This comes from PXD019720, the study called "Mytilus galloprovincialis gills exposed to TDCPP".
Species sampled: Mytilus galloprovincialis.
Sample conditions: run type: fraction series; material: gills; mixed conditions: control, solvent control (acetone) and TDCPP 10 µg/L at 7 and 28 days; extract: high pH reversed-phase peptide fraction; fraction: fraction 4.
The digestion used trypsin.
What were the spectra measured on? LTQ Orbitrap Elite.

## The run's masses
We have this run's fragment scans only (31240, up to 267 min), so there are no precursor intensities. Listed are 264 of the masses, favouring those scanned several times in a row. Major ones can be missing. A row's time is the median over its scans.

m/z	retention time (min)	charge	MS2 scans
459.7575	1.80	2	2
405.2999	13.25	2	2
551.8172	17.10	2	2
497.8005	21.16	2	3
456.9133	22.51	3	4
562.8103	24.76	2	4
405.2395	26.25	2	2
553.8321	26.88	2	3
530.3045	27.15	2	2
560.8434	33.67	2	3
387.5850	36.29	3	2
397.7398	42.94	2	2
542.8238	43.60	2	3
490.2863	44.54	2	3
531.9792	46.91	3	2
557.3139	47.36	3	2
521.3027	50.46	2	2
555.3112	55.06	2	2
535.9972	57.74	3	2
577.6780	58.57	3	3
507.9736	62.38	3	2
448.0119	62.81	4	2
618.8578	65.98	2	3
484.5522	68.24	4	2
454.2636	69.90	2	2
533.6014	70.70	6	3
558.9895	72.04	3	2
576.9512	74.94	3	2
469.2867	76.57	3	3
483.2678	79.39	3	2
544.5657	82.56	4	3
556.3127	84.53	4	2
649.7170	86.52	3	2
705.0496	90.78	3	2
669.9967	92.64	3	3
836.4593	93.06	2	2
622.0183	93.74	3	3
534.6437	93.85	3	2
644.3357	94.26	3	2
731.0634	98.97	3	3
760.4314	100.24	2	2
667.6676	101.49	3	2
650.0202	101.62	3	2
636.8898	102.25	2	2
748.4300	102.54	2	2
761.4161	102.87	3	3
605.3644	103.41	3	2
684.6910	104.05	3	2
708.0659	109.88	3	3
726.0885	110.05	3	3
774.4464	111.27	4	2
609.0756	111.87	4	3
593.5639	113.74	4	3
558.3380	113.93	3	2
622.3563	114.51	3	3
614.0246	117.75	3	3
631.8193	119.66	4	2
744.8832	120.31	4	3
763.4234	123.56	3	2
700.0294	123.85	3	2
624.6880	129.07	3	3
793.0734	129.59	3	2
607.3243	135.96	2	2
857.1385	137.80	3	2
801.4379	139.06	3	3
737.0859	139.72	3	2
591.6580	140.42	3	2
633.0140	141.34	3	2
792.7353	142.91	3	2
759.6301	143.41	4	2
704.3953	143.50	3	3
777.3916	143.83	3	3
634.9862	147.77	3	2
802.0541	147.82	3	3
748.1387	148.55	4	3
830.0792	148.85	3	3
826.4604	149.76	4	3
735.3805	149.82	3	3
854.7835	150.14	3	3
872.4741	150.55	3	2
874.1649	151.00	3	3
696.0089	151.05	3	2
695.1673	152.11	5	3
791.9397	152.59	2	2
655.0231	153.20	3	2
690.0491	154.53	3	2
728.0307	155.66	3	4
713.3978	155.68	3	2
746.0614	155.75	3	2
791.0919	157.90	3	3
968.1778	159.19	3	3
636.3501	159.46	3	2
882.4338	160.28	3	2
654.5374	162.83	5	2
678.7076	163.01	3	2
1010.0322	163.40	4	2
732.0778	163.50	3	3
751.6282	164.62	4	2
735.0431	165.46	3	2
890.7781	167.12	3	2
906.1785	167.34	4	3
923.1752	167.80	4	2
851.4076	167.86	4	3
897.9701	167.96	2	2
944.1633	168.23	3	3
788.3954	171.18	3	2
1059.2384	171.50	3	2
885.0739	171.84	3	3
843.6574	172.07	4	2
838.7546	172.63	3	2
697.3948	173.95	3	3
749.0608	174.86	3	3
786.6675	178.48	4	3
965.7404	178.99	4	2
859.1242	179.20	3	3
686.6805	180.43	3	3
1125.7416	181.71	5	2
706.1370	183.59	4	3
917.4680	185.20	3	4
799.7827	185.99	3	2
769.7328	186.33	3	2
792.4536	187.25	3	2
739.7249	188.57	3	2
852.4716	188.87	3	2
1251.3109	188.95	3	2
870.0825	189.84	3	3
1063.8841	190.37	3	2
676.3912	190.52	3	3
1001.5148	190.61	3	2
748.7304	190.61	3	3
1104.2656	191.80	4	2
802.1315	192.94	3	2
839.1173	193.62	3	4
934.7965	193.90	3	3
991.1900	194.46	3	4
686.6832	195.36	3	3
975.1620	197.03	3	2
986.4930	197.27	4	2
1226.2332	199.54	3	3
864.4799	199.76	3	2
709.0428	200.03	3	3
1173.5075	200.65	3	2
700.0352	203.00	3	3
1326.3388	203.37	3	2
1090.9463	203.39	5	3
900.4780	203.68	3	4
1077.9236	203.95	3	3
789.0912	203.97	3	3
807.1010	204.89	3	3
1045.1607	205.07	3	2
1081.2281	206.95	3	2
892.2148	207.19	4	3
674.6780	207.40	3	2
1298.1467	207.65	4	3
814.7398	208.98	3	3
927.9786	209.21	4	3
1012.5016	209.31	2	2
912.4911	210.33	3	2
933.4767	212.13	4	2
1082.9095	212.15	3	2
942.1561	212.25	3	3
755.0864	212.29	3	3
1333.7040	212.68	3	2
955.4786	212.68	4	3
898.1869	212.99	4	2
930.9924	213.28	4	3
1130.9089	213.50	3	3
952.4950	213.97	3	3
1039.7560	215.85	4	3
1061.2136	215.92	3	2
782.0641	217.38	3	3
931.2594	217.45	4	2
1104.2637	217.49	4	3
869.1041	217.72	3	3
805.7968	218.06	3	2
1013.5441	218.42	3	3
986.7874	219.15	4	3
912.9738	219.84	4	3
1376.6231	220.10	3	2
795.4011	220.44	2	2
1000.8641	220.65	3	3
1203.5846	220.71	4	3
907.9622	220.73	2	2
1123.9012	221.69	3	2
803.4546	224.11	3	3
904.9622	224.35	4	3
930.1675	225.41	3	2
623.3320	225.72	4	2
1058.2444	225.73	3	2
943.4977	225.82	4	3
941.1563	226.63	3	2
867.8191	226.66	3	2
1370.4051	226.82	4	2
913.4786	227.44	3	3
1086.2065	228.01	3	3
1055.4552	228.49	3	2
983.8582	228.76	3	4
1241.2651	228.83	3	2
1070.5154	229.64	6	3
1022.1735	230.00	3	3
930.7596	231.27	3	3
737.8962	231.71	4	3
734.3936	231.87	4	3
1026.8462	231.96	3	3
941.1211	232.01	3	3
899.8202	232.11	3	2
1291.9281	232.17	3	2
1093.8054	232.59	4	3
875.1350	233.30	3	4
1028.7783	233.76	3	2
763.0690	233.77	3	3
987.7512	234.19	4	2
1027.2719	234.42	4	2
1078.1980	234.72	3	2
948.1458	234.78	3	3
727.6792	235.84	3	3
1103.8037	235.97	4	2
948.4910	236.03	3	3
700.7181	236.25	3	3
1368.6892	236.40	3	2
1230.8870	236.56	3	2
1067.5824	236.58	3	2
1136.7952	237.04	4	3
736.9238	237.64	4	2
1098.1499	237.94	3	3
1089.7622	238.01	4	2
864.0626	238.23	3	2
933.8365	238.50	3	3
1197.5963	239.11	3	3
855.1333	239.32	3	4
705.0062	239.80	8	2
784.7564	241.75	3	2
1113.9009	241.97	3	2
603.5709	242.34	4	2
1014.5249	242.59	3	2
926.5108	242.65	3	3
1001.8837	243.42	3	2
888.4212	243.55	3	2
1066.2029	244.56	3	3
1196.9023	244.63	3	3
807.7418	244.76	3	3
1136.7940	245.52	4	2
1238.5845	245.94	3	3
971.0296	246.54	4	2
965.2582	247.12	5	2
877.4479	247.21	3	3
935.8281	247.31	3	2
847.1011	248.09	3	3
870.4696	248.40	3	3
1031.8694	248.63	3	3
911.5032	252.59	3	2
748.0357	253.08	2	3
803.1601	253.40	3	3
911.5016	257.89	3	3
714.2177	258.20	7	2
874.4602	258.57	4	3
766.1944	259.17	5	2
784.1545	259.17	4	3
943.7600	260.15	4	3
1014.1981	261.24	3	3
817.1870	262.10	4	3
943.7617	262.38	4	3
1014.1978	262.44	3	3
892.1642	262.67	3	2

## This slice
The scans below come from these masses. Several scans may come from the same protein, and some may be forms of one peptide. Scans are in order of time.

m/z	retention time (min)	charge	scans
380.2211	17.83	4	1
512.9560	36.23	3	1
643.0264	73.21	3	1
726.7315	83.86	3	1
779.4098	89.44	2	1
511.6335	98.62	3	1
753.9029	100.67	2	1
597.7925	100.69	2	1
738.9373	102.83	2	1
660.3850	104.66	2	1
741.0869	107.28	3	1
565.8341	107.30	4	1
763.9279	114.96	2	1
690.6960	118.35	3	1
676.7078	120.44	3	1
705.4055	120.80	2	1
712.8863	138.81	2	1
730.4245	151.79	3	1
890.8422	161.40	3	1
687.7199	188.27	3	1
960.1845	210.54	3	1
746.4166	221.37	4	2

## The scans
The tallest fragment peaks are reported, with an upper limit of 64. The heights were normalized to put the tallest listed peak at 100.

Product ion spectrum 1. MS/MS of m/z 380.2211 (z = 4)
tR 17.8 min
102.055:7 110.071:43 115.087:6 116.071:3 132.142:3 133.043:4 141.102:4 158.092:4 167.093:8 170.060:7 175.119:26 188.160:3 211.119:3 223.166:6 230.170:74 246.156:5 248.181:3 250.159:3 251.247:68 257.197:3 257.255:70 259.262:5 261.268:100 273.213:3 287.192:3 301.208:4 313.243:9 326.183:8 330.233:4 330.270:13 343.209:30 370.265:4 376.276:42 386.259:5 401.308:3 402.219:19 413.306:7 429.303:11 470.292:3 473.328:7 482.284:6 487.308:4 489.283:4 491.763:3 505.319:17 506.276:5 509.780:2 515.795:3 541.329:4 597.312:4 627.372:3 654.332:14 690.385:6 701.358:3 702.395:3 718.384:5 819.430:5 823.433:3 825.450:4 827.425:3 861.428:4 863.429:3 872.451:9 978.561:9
Peptide matches:
1. (+229.16)-GDSK(+229.16)GDRPAR via the M+1 peak, probability 99%
Marked peaks:
m/z 175.119: y1
m/z 246.156: y2
m/z 343.209: y3
m/z 250.159: y4++
m/z 287.192: b1
m/z 402.219: b2
m/z 509.780: b6++
m/z 158.092: y1-NH3
m/z 326.183: y3-NH3
m/z 482.284: y4-NH3
m/z 597.312: y5-NH3
m/z 654.332: y6-NH3
m/z 230.170: intact tag

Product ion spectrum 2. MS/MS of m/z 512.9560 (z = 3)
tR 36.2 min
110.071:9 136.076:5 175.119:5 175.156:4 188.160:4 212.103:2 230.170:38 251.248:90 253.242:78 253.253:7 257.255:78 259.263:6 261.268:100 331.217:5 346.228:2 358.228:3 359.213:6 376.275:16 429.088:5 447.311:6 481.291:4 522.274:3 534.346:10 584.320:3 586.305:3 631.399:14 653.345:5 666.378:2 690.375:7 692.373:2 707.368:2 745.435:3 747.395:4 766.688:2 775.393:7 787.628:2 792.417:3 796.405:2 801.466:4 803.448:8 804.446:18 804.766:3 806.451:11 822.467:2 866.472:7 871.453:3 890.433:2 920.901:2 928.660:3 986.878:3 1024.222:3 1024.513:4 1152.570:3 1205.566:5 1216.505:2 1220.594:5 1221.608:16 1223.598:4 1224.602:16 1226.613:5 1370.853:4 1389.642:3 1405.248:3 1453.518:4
Peptide matches:
1. (+229.16)-EYNRNPSAK(+229.16), probability 90%
Marked peaks:
m/z 376.275: y1
m/z 447.311: y2
m/z 534.346: y3
m/z 631.399: y4
m/z 745.435: y5
m/z 359.213: b1
m/z 522.274: b2
m/z 792.417: b4
m/z 775.393: b4-NH3
m/z 331.217: a1
m/z 136.076: Y immonium
m/z 230.170: intact tag

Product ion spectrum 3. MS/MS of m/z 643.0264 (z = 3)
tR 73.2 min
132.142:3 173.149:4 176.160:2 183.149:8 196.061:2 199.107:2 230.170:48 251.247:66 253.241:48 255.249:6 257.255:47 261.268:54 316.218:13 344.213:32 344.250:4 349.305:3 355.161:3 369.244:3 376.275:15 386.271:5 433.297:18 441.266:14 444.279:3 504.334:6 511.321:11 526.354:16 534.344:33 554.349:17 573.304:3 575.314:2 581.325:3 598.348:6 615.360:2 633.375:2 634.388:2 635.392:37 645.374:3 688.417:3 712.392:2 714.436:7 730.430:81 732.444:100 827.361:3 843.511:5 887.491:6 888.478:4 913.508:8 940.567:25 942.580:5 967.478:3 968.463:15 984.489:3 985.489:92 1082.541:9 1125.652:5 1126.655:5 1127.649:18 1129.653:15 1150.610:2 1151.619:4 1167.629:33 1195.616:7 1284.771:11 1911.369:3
Peptide matches:
1. (+229.16)-RPDNTGDPIPTTGK(+229.16), probability 99%
Marked peaks:
m/z 376.275: y1
m/z 433.297: y2
m/z 534.344: y3
m/z 635.392: y4
m/z 732.444: y5
m/z 942.580: y7
m/z 386.271: b1
m/z 598.348: b3
m/z 712.392: b4
m/z 985.489: b7
m/z 1082.541: b8
m/z 1195.616: b9
m/z 714.436: y5-H2O
m/z 581.325: b3-NH3
m/z 967.478: b7-H2O
m/z 968.463: b7-NH3
m/z 1167.629: a9
m/z 230.170: intact tag
Apparently also in the isolation window: (+229.16)-NPIPEQK(+229.16), charge 2, m/z 642.39; its peaks: b2 441.266, y2 504.334, b3 554.349, y3 633.375, y4 730.430, y5 843.511, y6 940.567

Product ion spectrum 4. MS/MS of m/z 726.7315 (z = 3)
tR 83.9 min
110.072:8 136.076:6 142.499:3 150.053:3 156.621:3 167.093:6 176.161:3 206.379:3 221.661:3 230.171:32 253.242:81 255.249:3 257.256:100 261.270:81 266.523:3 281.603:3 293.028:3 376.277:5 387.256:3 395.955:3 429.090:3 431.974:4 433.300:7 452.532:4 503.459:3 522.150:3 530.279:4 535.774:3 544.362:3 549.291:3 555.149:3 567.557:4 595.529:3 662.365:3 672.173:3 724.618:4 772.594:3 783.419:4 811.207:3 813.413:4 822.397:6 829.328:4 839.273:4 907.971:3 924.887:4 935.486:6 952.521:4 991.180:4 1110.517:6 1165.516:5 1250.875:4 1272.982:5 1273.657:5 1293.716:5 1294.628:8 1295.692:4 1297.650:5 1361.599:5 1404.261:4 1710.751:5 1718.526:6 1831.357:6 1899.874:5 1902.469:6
Peptide matches:
1. (+229.16)-GQDK(+229.16)QDIIC(+57.02)NDGK(+229.16), probability 85%
Marked peaks:
m/z 376.277: y1
m/z 433.300: y2
m/z 662.365: y4
m/z 822.397: y5
m/z 935.486: y6
m/z 530.279: b3
m/z 1273.657: y9-H2O
m/z 387.256: a2
m/z 230.171: intact tag

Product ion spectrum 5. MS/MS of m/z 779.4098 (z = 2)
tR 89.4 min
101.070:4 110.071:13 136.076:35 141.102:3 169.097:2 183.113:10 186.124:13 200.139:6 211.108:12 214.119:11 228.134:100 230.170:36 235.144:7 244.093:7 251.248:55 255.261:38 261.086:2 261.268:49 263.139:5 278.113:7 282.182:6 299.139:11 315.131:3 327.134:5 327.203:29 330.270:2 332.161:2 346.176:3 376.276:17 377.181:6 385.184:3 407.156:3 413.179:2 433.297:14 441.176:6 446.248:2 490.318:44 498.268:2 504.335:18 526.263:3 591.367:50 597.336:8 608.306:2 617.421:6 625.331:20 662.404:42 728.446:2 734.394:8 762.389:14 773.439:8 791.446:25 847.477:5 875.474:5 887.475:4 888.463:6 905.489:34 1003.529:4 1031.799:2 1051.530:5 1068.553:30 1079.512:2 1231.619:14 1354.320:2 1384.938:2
Peptide matches: no reliable match

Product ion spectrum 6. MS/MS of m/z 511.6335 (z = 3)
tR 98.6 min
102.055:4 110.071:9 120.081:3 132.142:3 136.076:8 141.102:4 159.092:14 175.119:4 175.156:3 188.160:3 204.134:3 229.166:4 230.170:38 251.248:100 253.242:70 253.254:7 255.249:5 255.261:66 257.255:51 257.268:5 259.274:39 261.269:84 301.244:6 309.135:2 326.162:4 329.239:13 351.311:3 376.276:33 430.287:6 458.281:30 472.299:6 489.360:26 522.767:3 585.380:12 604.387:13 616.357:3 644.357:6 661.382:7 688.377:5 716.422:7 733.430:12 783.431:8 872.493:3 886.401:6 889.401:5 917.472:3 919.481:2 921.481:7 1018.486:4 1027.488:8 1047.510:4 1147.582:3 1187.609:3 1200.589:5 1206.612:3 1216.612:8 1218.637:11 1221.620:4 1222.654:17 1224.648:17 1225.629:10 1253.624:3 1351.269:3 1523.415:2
Peptide matches:
1. (+229.16)-VEWREDIK(+229.16), probability 98%
Marked peaks:
m/z 376.276: y1
m/z 489.360: y2
m/z 604.387: y3
m/z 733.430: y4
m/z 329.239: b1
m/z 458.281: b2
m/z 644.357: b3
m/z 522.767: b6++
m/z 783.431: b4-NH3
m/z 301.244: a1
m/z 430.287: a2
m/z 102.055: E immonium
m/z 159.092: W immonium
m/z 230.170: intact tag

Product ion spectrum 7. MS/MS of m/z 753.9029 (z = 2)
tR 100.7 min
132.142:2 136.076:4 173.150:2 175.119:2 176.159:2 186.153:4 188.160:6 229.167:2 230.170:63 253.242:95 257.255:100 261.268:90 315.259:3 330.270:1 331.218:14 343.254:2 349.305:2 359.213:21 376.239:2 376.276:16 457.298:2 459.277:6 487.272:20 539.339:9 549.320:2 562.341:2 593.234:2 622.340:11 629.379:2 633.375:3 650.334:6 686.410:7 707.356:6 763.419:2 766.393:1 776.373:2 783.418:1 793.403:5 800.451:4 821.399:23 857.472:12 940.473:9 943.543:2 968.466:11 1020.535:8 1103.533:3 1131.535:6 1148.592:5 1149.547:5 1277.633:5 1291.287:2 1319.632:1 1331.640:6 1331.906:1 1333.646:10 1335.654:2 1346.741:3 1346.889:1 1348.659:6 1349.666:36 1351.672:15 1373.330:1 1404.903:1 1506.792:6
Peptide matches:
1. (+229.16)-EQYGNFYK(+229.16), probability 99%
Marked peaks:
m/z 376.276: y1
m/z 539.339: y2
m/z 686.410: y3
m/z 800.451: y4
m/z 857.472: y5
m/z 1020.535: y6
m/z 1148.592: y7
m/z 359.213: b1
m/z 487.272: b2
m/z 650.334: b3
m/z 707.356: b4
m/z 821.399: b5
m/z 968.466: b6
m/z 1131.535: b7
m/z 783.418: y4-NH3
m/z 331.218: a1
m/z 459.277: a2
m/z 622.340: a3
m/z 793.403: a5
m/z 940.473: a6
m/z 1103.533: a7
m/z 1506.792: precursor
m/z 136.076: Y immonium
m/z 230.170: intact tag

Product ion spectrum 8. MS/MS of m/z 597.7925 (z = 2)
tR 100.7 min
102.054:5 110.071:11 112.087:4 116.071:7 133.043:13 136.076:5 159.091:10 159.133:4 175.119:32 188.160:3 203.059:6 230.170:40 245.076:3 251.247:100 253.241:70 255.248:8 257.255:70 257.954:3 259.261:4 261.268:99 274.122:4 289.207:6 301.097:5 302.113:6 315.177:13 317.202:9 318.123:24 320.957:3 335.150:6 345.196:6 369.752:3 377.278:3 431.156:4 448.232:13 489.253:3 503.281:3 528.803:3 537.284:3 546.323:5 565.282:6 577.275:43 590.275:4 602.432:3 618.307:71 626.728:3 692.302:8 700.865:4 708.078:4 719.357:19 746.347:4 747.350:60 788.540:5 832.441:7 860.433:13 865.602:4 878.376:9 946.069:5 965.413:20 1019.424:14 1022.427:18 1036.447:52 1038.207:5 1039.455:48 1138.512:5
Peptide matches:
1. (+229.16)-SWDELC(+57.02)R, probability 50%
2. (+229.16)-SWDEIC(+57.02)R, probability 50%
The I/L forms fit the peaks equally well.
Marked peaks (top candidate):
m/z 175.119: y1
m/z 335.150: y2
m/z 448.232: y3
m/z 577.275: y4
m/z 692.302: y5
m/z 878.376: y6
m/z 317.202: b1
m/z 503.281: b2
m/z 618.307: b3
m/z 747.350: b4
m/z 860.433: b5
m/z 318.123: y2-NH3
m/z 289.207: a1
m/z 719.357: a4
m/z 832.441: a5
m/z 431.156: int WDE
m/z 102.054: E immonium
m/z 112.087: R-NH3 immonium
m/z 133.043: C(cam) immonium
m/z 159.091: W immonium
m/z 230.170: intact tag

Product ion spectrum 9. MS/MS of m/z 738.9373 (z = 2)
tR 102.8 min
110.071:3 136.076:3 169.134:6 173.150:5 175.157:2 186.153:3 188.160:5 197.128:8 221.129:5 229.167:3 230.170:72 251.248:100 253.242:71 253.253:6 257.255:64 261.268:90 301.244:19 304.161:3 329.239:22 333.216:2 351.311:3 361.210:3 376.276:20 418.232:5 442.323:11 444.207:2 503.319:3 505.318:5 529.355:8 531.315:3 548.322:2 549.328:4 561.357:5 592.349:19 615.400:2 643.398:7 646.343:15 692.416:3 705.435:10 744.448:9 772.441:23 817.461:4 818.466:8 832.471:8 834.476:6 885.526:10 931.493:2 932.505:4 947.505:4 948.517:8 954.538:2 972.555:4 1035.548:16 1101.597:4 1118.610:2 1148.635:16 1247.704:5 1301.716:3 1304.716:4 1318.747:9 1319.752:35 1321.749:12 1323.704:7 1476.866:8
Peptide matches:
1. (+229.16)-VLSNEISEK(+229.16), probability 99%
Marked peaks:
m/z 376.276: y1
m/z 505.318: y2
m/z 592.349: y3
m/z 705.435: y4
m/z 834.476: y5
m/z 948.517: y6
m/z 1035.548: y7
m/z 1148.635: y8
m/z 329.239: b1
m/z 442.323: b2
m/z 529.355: b3
m/z 643.398: b4
m/z 772.441: b5
m/z 885.526: b6
m/z 972.555: b7
m/z 1101.597: b8
m/z 931.493: y6-NH3
m/z 954.538: b7-H2O
m/z 301.244: a1
m/z 615.400: a4
m/z 744.448: a5
m/z 1476.866: precursor
m/z 444.207: int LSNE
m/z 230.170: intact tag

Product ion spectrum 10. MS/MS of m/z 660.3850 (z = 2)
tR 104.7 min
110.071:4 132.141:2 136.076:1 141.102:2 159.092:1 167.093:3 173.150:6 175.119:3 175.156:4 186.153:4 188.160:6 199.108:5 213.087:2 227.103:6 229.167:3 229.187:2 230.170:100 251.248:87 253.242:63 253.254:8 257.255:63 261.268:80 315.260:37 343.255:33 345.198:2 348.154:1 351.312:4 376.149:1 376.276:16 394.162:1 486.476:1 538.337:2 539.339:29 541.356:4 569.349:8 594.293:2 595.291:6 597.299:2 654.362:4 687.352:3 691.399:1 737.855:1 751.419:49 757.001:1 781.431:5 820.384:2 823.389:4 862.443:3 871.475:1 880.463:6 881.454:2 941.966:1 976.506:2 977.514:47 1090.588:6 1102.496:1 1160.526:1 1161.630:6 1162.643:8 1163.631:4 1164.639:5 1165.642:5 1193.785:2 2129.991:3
Peptide matches:
1. (+229.16)-LPEPDYK(+229.16), probability 95%
Marked peaks:
m/z 376.276: y1
m/z 539.339: y2
m/z 654.362: y3
m/z 751.419: y4
m/z 880.463: y5
m/z 977.514: y6
m/z 343.255: b1
m/z 569.349: b3
m/z 781.431: b5
m/z 315.260: a1
m/z 541.356: a3
m/z 376.149: int PDY
m/z 136.076: Y immonium
m/z 230.170: intact tag

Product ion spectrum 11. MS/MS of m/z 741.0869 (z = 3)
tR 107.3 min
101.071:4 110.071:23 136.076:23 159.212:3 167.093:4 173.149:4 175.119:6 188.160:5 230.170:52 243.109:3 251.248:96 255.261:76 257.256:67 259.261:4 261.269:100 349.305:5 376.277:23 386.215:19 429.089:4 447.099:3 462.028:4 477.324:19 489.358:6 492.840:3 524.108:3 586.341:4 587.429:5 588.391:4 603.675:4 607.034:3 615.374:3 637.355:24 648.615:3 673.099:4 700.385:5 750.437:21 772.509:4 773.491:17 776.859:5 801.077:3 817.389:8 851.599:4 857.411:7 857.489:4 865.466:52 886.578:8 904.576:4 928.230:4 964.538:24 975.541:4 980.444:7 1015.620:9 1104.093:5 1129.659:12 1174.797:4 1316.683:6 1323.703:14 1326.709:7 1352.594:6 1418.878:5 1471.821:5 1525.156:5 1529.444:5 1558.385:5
Peptide matches:
1. (+229.16)-K(+229.16)ADLENQVDLC(+57.02)TK(+229.16), probability 99%
Marked peaks:
m/z 376.277: y1
m/z 477.324: y2
m/z 637.355: y3
m/z 750.437: y4
m/z 865.466: y5
m/z 964.538: y6
m/z 587.429: b1
m/z 773.491: b3
m/z 886.578: b4
m/z 1015.620: b5
m/z 1129.659: b6
m/z 1471.821: b9
m/z 101.071: Q immonium
m/z 230.170: intact tag

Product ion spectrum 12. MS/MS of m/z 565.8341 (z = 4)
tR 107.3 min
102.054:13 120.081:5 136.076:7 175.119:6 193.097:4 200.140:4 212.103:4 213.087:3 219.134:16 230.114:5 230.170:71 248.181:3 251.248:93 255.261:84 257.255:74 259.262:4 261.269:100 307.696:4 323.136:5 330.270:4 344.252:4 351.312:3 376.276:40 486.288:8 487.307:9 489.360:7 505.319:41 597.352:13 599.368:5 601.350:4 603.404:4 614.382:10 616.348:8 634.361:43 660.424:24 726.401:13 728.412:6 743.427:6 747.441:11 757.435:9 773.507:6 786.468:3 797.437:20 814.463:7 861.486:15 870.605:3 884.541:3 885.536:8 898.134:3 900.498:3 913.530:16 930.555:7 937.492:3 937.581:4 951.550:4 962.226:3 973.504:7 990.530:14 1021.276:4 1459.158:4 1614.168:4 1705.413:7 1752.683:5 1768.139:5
Peptide matches:
1. (+229.16)-RLDEAVK(+229.16)ENLEEK(+229.16), probability 99%
Marked peaks:
m/z 376.276: y1
m/z 505.319: y2
m/z 634.361: y3
m/z 747.441: y4
m/z 861.486: y5
m/z 990.530: y6
m/z 614.382: b3
m/z 307.696: b3++
m/z 743.427: b4
m/z 814.463: b5
m/z 913.530: b6
m/z 757.435: b9++
m/z 487.307: y2-H2O
m/z 616.348: y3-H2O
m/z 973.504: y6-NH3
m/z 597.352: b3-NH3
m/z 726.401: b4-NH3
m/z 797.437: b5-NH3
m/z 786.468: a5
m/z 885.536: a6
m/z 601.350: int K(+229.16)EN
m/z 102.054: E immonium
m/z 230.170: intact tag

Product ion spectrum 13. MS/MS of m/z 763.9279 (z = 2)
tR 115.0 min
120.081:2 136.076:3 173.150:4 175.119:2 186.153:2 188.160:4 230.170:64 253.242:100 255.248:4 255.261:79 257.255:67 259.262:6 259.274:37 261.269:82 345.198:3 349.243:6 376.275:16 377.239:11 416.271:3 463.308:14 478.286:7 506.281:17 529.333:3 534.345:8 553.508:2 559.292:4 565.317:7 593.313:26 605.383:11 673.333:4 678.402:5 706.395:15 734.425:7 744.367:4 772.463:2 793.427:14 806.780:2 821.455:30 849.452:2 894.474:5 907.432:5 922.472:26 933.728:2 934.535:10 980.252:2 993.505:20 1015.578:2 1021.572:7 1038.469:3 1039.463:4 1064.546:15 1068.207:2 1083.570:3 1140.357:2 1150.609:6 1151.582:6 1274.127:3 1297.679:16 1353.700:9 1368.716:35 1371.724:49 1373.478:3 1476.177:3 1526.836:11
Peptide matches:
1. (+229.16)-FESISEAASK(+229.16), probability 99%
Marked peaks:
m/z 376.275: y1
m/z 463.308: y2
m/z 534.345: y3
m/z 605.383: y4
m/z 734.425: y5
m/z 821.455: y6
m/z 934.535: y7
m/z 1021.572: y8
m/z 1150.609: y9
m/z 377.239: b1
m/z 506.281: b2
m/z 593.313: b3
m/z 706.395: b4
m/z 793.427: b5
m/z 922.472: b6
m/z 993.505: b7
m/z 1064.546: b8
m/z 1151.582: b9
m/z 349.243: a1
m/z 478.286: a2
m/z 565.317: a3
m/z 678.402: a4
m/z 894.474: a6
m/z 120.081: F immonium
m/z 230.170: intact tag

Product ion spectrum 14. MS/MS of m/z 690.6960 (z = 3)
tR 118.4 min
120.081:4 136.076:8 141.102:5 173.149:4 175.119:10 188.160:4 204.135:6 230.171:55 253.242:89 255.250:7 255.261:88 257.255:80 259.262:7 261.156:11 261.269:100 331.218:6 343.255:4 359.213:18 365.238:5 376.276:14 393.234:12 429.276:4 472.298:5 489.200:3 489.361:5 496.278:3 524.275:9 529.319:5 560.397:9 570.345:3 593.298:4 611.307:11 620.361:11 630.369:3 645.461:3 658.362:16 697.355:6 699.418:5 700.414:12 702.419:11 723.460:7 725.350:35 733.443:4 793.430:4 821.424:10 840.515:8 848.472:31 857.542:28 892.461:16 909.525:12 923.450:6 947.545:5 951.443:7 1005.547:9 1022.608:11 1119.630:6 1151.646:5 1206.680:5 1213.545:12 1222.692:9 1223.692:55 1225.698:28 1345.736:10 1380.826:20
Peptide matches:
1. (+229.16)-YMSNPEFDPDK(+229.16)IR, probability 99%
Marked peaks:
m/z 175.119: y1
m/z 645.461: y3
m/z 857.542: y5
m/z 429.276: y5++
m/z 1119.630: y7
m/z 1345.736: y9
m/z 393.234: b1
m/z 524.275: b2
m/z 611.307: b3
m/z 725.350: b4
m/z 951.443: b6
m/z 1213.545: b8
m/z 840.515: y5-NH3
m/z 593.298: b3-H2O
m/z 365.238: a1
m/z 496.278: a2
m/z 697.355: a4
m/z 923.450: a6
m/z 120.081: F immonium
m/z 136.076: Y immonium
m/z 230.171: intact tag
Apparently also in the isolation window: (+229.16)-ELGEYALK(+229.16), charge 2, m/z 690.91; its peaks: y1 376.276, b2 472.298, y2 489.361, b3 529.319, y3 560.397, b4 658.362, y4 723.460, b5 821.424, b6 892.461, y6 909.525, b7 1005.547, y7 1022.608

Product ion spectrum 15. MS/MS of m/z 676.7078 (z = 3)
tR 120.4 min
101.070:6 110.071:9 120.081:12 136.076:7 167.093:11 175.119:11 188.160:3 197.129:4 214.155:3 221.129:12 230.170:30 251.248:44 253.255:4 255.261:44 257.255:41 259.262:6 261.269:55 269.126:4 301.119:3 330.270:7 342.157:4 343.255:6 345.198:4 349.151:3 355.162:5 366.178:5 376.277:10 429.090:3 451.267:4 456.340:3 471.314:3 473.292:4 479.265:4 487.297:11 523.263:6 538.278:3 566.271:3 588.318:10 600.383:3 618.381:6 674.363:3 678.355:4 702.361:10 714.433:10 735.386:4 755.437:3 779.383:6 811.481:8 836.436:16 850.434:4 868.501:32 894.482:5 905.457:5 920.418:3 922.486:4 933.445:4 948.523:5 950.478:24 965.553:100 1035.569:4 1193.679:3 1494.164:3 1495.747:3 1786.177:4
Peptide matches:
1. TFDK(+229.16)DNIPGPNIAQIR, probability 99%
Marked peaks:
m/z 175.119: y1
m/z 487.297: y4
m/z 600.383: y5
m/z 714.433: y6
m/z 811.481: y7
m/z 868.501: y8
m/z 965.553: y9
m/z 836.436: b5
m/z 950.478: b6
m/z 948.523: y9-NH3
m/z 933.445: b6-NH3
m/z 221.129: a2
m/z 922.486: a6
m/z 269.126: int GPN
m/z 366.178: int PGPN
m/z 479.265: int PGPNI
m/z 588.318: int DK(+229.16)D
m/z 702.361: int DK(+229.16)DN
m/z 735.386: int FDK(+229.16)D
m/z 101.070: Q immonium
m/z 120.081: F immonium
m/z 230.170: intact tag

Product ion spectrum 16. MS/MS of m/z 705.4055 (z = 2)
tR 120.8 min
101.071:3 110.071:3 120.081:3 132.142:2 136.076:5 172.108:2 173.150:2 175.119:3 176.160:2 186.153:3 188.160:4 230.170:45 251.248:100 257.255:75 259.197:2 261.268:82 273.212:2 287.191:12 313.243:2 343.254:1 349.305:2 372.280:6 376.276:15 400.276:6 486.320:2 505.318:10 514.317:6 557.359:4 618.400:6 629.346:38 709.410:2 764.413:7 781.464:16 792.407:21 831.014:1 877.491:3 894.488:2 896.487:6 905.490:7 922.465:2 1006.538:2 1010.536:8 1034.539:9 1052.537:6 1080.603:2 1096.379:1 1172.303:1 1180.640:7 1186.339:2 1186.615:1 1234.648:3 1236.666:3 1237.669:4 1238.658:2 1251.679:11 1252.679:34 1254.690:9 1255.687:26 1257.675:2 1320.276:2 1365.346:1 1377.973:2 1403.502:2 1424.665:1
Peptide matches:
1. (+229.16)-GLNDYLEK(+229.16), probability 99%
Marked peaks:
m/z 376.276: y1
m/z 505.318: y2
m/z 618.400: y3
m/z 781.464: y4
m/z 896.487: y5
m/z 1010.536: y6
m/z 287.191: b1
m/z 400.276: b2
m/z 514.317: b3
m/z 629.346: b4
m/z 792.407: b5
m/z 905.490: b6
m/z 1034.539: b7
m/z 259.197: a1
m/z 372.280: a2
m/z 486.320: a3
m/z 764.413: a5
m/z 877.491: a6
m/z 1006.538: a7
m/z 136.076: Y immonium
m/z 230.170: intact tag

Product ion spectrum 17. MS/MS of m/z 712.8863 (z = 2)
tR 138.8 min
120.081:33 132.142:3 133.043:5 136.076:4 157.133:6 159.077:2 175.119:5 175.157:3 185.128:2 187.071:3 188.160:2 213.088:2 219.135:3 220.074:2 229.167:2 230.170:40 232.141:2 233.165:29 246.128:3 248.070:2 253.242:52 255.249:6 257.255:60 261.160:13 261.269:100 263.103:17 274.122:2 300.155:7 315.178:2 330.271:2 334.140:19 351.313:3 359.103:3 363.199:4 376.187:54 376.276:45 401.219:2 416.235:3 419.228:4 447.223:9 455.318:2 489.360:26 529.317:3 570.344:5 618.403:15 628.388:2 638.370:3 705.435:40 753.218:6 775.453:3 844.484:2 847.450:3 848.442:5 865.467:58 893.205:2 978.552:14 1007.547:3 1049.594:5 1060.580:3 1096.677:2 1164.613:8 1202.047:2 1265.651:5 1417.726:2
Peptide matches:
1. LFDAIC(+57.02)SEIK(+229.16), probability 99%
Marked peaks:
m/z 376.276: y1
m/z 489.360: y2
m/z 618.403: y3
m/z 705.435: y4
m/z 865.467: y5
m/z 978.552: y6
m/z 1049.594: y7
m/z 1164.613: y8
m/z 261.160: b2
m/z 376.187: b3
m/z 447.223: b4
m/z 847.450: y5-H2O
m/z 848.442: y5-NH3
m/z 233.165: a2
m/z 419.228: a4
m/z 157.133: int AI-CO
m/z 159.077: int DA-CO
m/z 185.128: int AI
m/z 187.071: int DA
m/z 220.074: int C(+57.02)S-CO
m/z 246.128: int IC(+57.02)-CO
m/z 248.070: int C(+57.02)S
m/z 263.103: int FD
m/z 274.122: int IC(+57.02)
m/z 300.155: int DAI
m/z 334.140: int FDA
m/z 120.081: F immonium
m/z 133.043: C(cam) immonium
m/z 230.170: intact tag

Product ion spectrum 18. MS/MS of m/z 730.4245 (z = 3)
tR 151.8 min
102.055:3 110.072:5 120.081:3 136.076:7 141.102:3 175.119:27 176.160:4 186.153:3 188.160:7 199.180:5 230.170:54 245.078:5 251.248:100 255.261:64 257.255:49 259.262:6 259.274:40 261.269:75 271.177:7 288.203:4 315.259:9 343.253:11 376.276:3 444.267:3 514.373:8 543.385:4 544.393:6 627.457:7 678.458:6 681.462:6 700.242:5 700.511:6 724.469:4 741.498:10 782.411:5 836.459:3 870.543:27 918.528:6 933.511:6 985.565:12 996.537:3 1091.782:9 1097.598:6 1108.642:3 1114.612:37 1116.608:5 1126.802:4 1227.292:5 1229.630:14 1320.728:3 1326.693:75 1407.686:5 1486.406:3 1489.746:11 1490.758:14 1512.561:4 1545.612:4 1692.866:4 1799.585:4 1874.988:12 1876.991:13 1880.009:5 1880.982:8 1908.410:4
Peptide matches:
1. (+229.16)-LK(+229.16)YPDEDENILLLR, probability 99%
Marked peaks:
m/z 175.119: y1
m/z 288.203: y2
m/z 514.373: y4
m/z 627.457: y5
m/z 741.498: y6
m/z 870.543: y7
m/z 985.565: y8
m/z 1114.612: y9
m/z 1229.630: y10
m/z 1326.693: y11
m/z 1489.746: y12
m/z 343.253: b1
m/z 700.511: b2
m/z 271.177: y2-NH3
m/z 724.469: y6-NH3
m/z 1097.598: y9-NH3
m/z 315.259: a1
m/z 700.242: int PDEDEN
m/z 102.055: E immonium
m/z 136.076: Y immonium
m/z 230.170: intact tag
m/z 1490.758: y12 iso1

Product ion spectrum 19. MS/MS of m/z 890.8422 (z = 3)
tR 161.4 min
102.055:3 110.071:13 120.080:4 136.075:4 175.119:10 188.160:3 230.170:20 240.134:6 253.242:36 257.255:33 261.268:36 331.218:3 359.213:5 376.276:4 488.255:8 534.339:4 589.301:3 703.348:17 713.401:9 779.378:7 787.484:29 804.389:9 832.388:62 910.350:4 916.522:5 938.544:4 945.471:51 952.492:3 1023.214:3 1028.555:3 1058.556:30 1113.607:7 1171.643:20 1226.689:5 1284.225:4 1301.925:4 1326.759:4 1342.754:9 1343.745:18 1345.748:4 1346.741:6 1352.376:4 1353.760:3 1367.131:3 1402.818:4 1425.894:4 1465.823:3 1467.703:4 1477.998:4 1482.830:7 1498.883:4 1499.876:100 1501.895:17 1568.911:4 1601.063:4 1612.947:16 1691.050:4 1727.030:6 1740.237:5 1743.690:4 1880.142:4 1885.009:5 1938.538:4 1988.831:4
Peptide matches:
1. (+229.16)-EETNEILIPEK(+229.16)EPGVFLVR, probability 99%
Marked peaks:
m/z 175.119: y1
m/z 534.339: y4
m/z 787.484: y7
m/z 916.522: y8
m/z 1402.818: y10
m/z 1499.876: y11
m/z 1612.947: y12
m/z 359.213: b1
m/z 488.255: b2
m/z 589.301: b3
m/z 703.348: b4
m/z 832.388: b5
m/z 945.471: b6
m/z 1058.556: b7
m/z 1171.643: b8
m/z 331.218: a1
m/z 804.389: a5
m/z 713.401: int PEK(+229.16)E
m/z 102.055: E immonium
m/z 120.080: F immonium
m/z 230.170: intact tag

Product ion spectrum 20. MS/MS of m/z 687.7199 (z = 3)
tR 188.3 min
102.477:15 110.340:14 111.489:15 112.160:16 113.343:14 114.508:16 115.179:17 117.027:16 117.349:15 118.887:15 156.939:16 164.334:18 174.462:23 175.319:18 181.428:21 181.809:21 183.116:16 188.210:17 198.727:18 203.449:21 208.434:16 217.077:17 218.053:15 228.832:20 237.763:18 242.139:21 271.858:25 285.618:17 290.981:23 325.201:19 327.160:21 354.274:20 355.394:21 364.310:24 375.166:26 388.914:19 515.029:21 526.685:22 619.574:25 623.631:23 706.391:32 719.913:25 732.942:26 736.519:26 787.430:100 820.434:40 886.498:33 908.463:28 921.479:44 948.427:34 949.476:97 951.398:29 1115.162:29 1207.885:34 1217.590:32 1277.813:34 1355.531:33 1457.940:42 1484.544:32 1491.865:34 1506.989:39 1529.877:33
Peptide matches:
1. (+229.16)-DITFNEIIVPTVDTVR, probability 90%
Marked peaks:
m/z 787.430: y7
m/z 886.498: y8
m/z 706.391: b4
m/z 820.434: b5
m/z 949.476: b6
m/z 921.479: a6

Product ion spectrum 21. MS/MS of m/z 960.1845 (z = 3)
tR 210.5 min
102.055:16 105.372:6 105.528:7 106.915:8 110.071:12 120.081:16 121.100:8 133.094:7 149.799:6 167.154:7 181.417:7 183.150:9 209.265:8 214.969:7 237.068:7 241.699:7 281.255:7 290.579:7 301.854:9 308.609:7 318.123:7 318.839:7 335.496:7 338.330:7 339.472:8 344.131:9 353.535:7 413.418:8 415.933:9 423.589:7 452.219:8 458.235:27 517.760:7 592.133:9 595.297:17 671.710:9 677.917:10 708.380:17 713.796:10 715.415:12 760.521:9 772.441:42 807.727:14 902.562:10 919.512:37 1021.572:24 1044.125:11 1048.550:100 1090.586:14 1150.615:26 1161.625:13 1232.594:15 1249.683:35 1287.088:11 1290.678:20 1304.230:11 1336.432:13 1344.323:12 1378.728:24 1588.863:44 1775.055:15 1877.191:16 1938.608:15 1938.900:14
Peptide matches:
1. (+229.16)-IVASDGFEIEPIEVESLIIHPGER, probability 95%
Marked peaks:
m/z 458.235: y4
m/z 595.297: y5
m/z 708.380: y6
m/z 1021.572: y9
m/z 1150.615: y10
m/z 1249.683: y11
m/z 1378.728: y12
m/z 1588.863: y14
m/z 715.415: b5
m/z 772.441: b6
m/z 919.512: b7
m/z 1048.550: b8
m/z 1161.625: b9
m/z 1290.678: b10
m/z 102.055: E immonium
m/z 110.071: H immonium
m/z 120.081: F immonium

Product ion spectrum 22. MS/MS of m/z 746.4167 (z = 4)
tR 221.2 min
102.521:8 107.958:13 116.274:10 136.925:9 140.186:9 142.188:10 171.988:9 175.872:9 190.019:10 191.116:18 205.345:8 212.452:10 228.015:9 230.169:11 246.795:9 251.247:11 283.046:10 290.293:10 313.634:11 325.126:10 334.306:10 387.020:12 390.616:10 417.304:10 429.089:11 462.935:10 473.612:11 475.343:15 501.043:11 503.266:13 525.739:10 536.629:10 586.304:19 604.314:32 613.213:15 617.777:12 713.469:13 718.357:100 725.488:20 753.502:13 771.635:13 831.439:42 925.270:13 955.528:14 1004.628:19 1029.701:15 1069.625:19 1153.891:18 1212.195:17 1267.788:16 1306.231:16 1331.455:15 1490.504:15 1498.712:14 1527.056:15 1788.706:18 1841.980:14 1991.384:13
Peptide matches:
1. (+229.16)-DTGTNILSSVDDIQLLLDDHIVK(+229.16), probability 90%
Marked peaks:
m/z 475.343: y2
m/z 725.488: y4
m/z 503.266: b3
m/z 604.314: b4
m/z 718.357: b5
m/z 831.439: b6
m/z 586.304: b4-H2O
m/z 230.169: intact tag

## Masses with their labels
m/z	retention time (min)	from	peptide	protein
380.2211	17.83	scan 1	(+229.16)-GDSK(+229.16)GDRPAR via the M+1 peak	Rho guanine nucleotide exchange factor 11 (A0A8B6DSP0)
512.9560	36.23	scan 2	(+229.16)-EYNRNPSAK(+229.16)	Rho guanine nucleotide exchange factor 11 (A0A8B6DSP0)
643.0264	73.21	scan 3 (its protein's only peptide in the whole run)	(+229.16)-RPDNTGDPIPTTGK(+229.16)	Pre-mRNA 3'-end-processing factor FIP1 (A0A8B6BW02) (rests on one peptide)
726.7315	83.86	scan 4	(+229.16)-GQDK(+229.16)QDIIC(+57.02)NDGK(+229.16)	Uncharacterized protein (A0A8B6GUJ5)
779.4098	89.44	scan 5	unlabelled	-
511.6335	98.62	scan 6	(+229.16)-VEWREDIK(+229.16)	Dynein heavy chain, axonemal (A0A8B6BVQ6)
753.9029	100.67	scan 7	(+229.16)-EQYGNFYK(+229.16)	Advillin (A0A8B6C2D1)
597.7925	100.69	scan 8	(+229.16)-SWDELC(+57.02)R (I or L uncertain)	Dynein heavy chain, axonemal (A0A8B6BVQ6)
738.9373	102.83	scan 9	(+229.16)-VLSNEISEK(+229.16)	Dynein heavy chain, axonemal (A0A8B6BVQ6)
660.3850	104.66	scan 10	(+229.16)-LPEPDYK(+229.16)	Dynein heavy chain, axonemal (A0A8B6BVQ6)
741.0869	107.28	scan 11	(+229.16)-K(+229.16)ADLENQVDLC(+57.02)TK(+229.16)	Dynein heavy chain, axonemal (A0A8B6BVQ6)
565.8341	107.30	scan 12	(+229.16)-RLDEAVK(+229.16)ENLEEK(+229.16)	Rho guanine nucleotide exchange factor 11 (A0A8B6DSP0)
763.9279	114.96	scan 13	(+229.16)-FESISEAASK(+229.16)	Dynein heavy chain, axonemal (A0A8B6BVQ6)
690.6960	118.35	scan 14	(+229.16)-YMSNPEFDPDK(+229.16)IR	Dynein heavy chain, axonemal (A0A8B6BVQ6)
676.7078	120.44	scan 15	TFDK(+229.16)DNIPGPNIAQIR	Dynein heavy chain, axonemal (A0A8B6BVQ6)
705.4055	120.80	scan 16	(+229.16)-GLNDYLEK(+229.16)	Dynein heavy chain, axonemal (A0A8B6BVQ6)
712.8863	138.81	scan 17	LFDAIC(+57.02)SEIK(+229.16)	Uncharacterized protein (A0A8B6D8W8)
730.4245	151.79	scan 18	(+229.16)-LK(+229.16)YPDEDENILLLR	Dynein heavy chain, axonemal (A0A8B6BVQ6)
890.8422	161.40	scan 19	(+229.16)-EETNEILIPEK(+229.16)EPGVFLVR	Proto-oncogene C-crk (A0A8B6EKI7)
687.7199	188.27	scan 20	(+229.16)-DITFNEIIVPTVDTVR	Dynein heavy chain, axonemal (A0A8B6BVQ6)
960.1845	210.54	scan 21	(+229.16)-IVASDGFEIEPIEVESLIIHPGER	Uncharacterized protein (A0A8B6GUJ5)
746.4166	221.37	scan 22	(+229.16)-DTGTNILSSVDDIQLLLDDHIVK(+229.16)	Dynein heavy chain, axonemal (A0A8B6BVQ6)

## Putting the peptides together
- Scans 1, 2 and 12: 3 peptides of Rho guanine nucleotide exchange factor 11 (MGAL_10B086402, A0A8B6DSP0). These scans cover residues 164-172, 724-733 and 1229-1241 of its 1692 residues.
- Scans 4 and 21: 2 peptides of Uncharacterized protein (MGAL_10B089317, A0A8B6GUJ5). These scans cover residues 354-377 and 595-607 of its 734 residues.
- Scans 6, 8, 9, 10, 11, 13, 14, 15, 16, 18, 20 and 22: 12 peptides of Dynein heavy chain, axonemal (MGAL_10B002920, A0A8B6BVQ6). These scans cover residues 879-888, 915-937, 1047-1054, 1508-1521, 1552-1558, 1933-1948, 2364-2371, 2745-2760, 2763-2775, 2850-2862, 3137-3145 and 3238-3244 of its 3340 residues.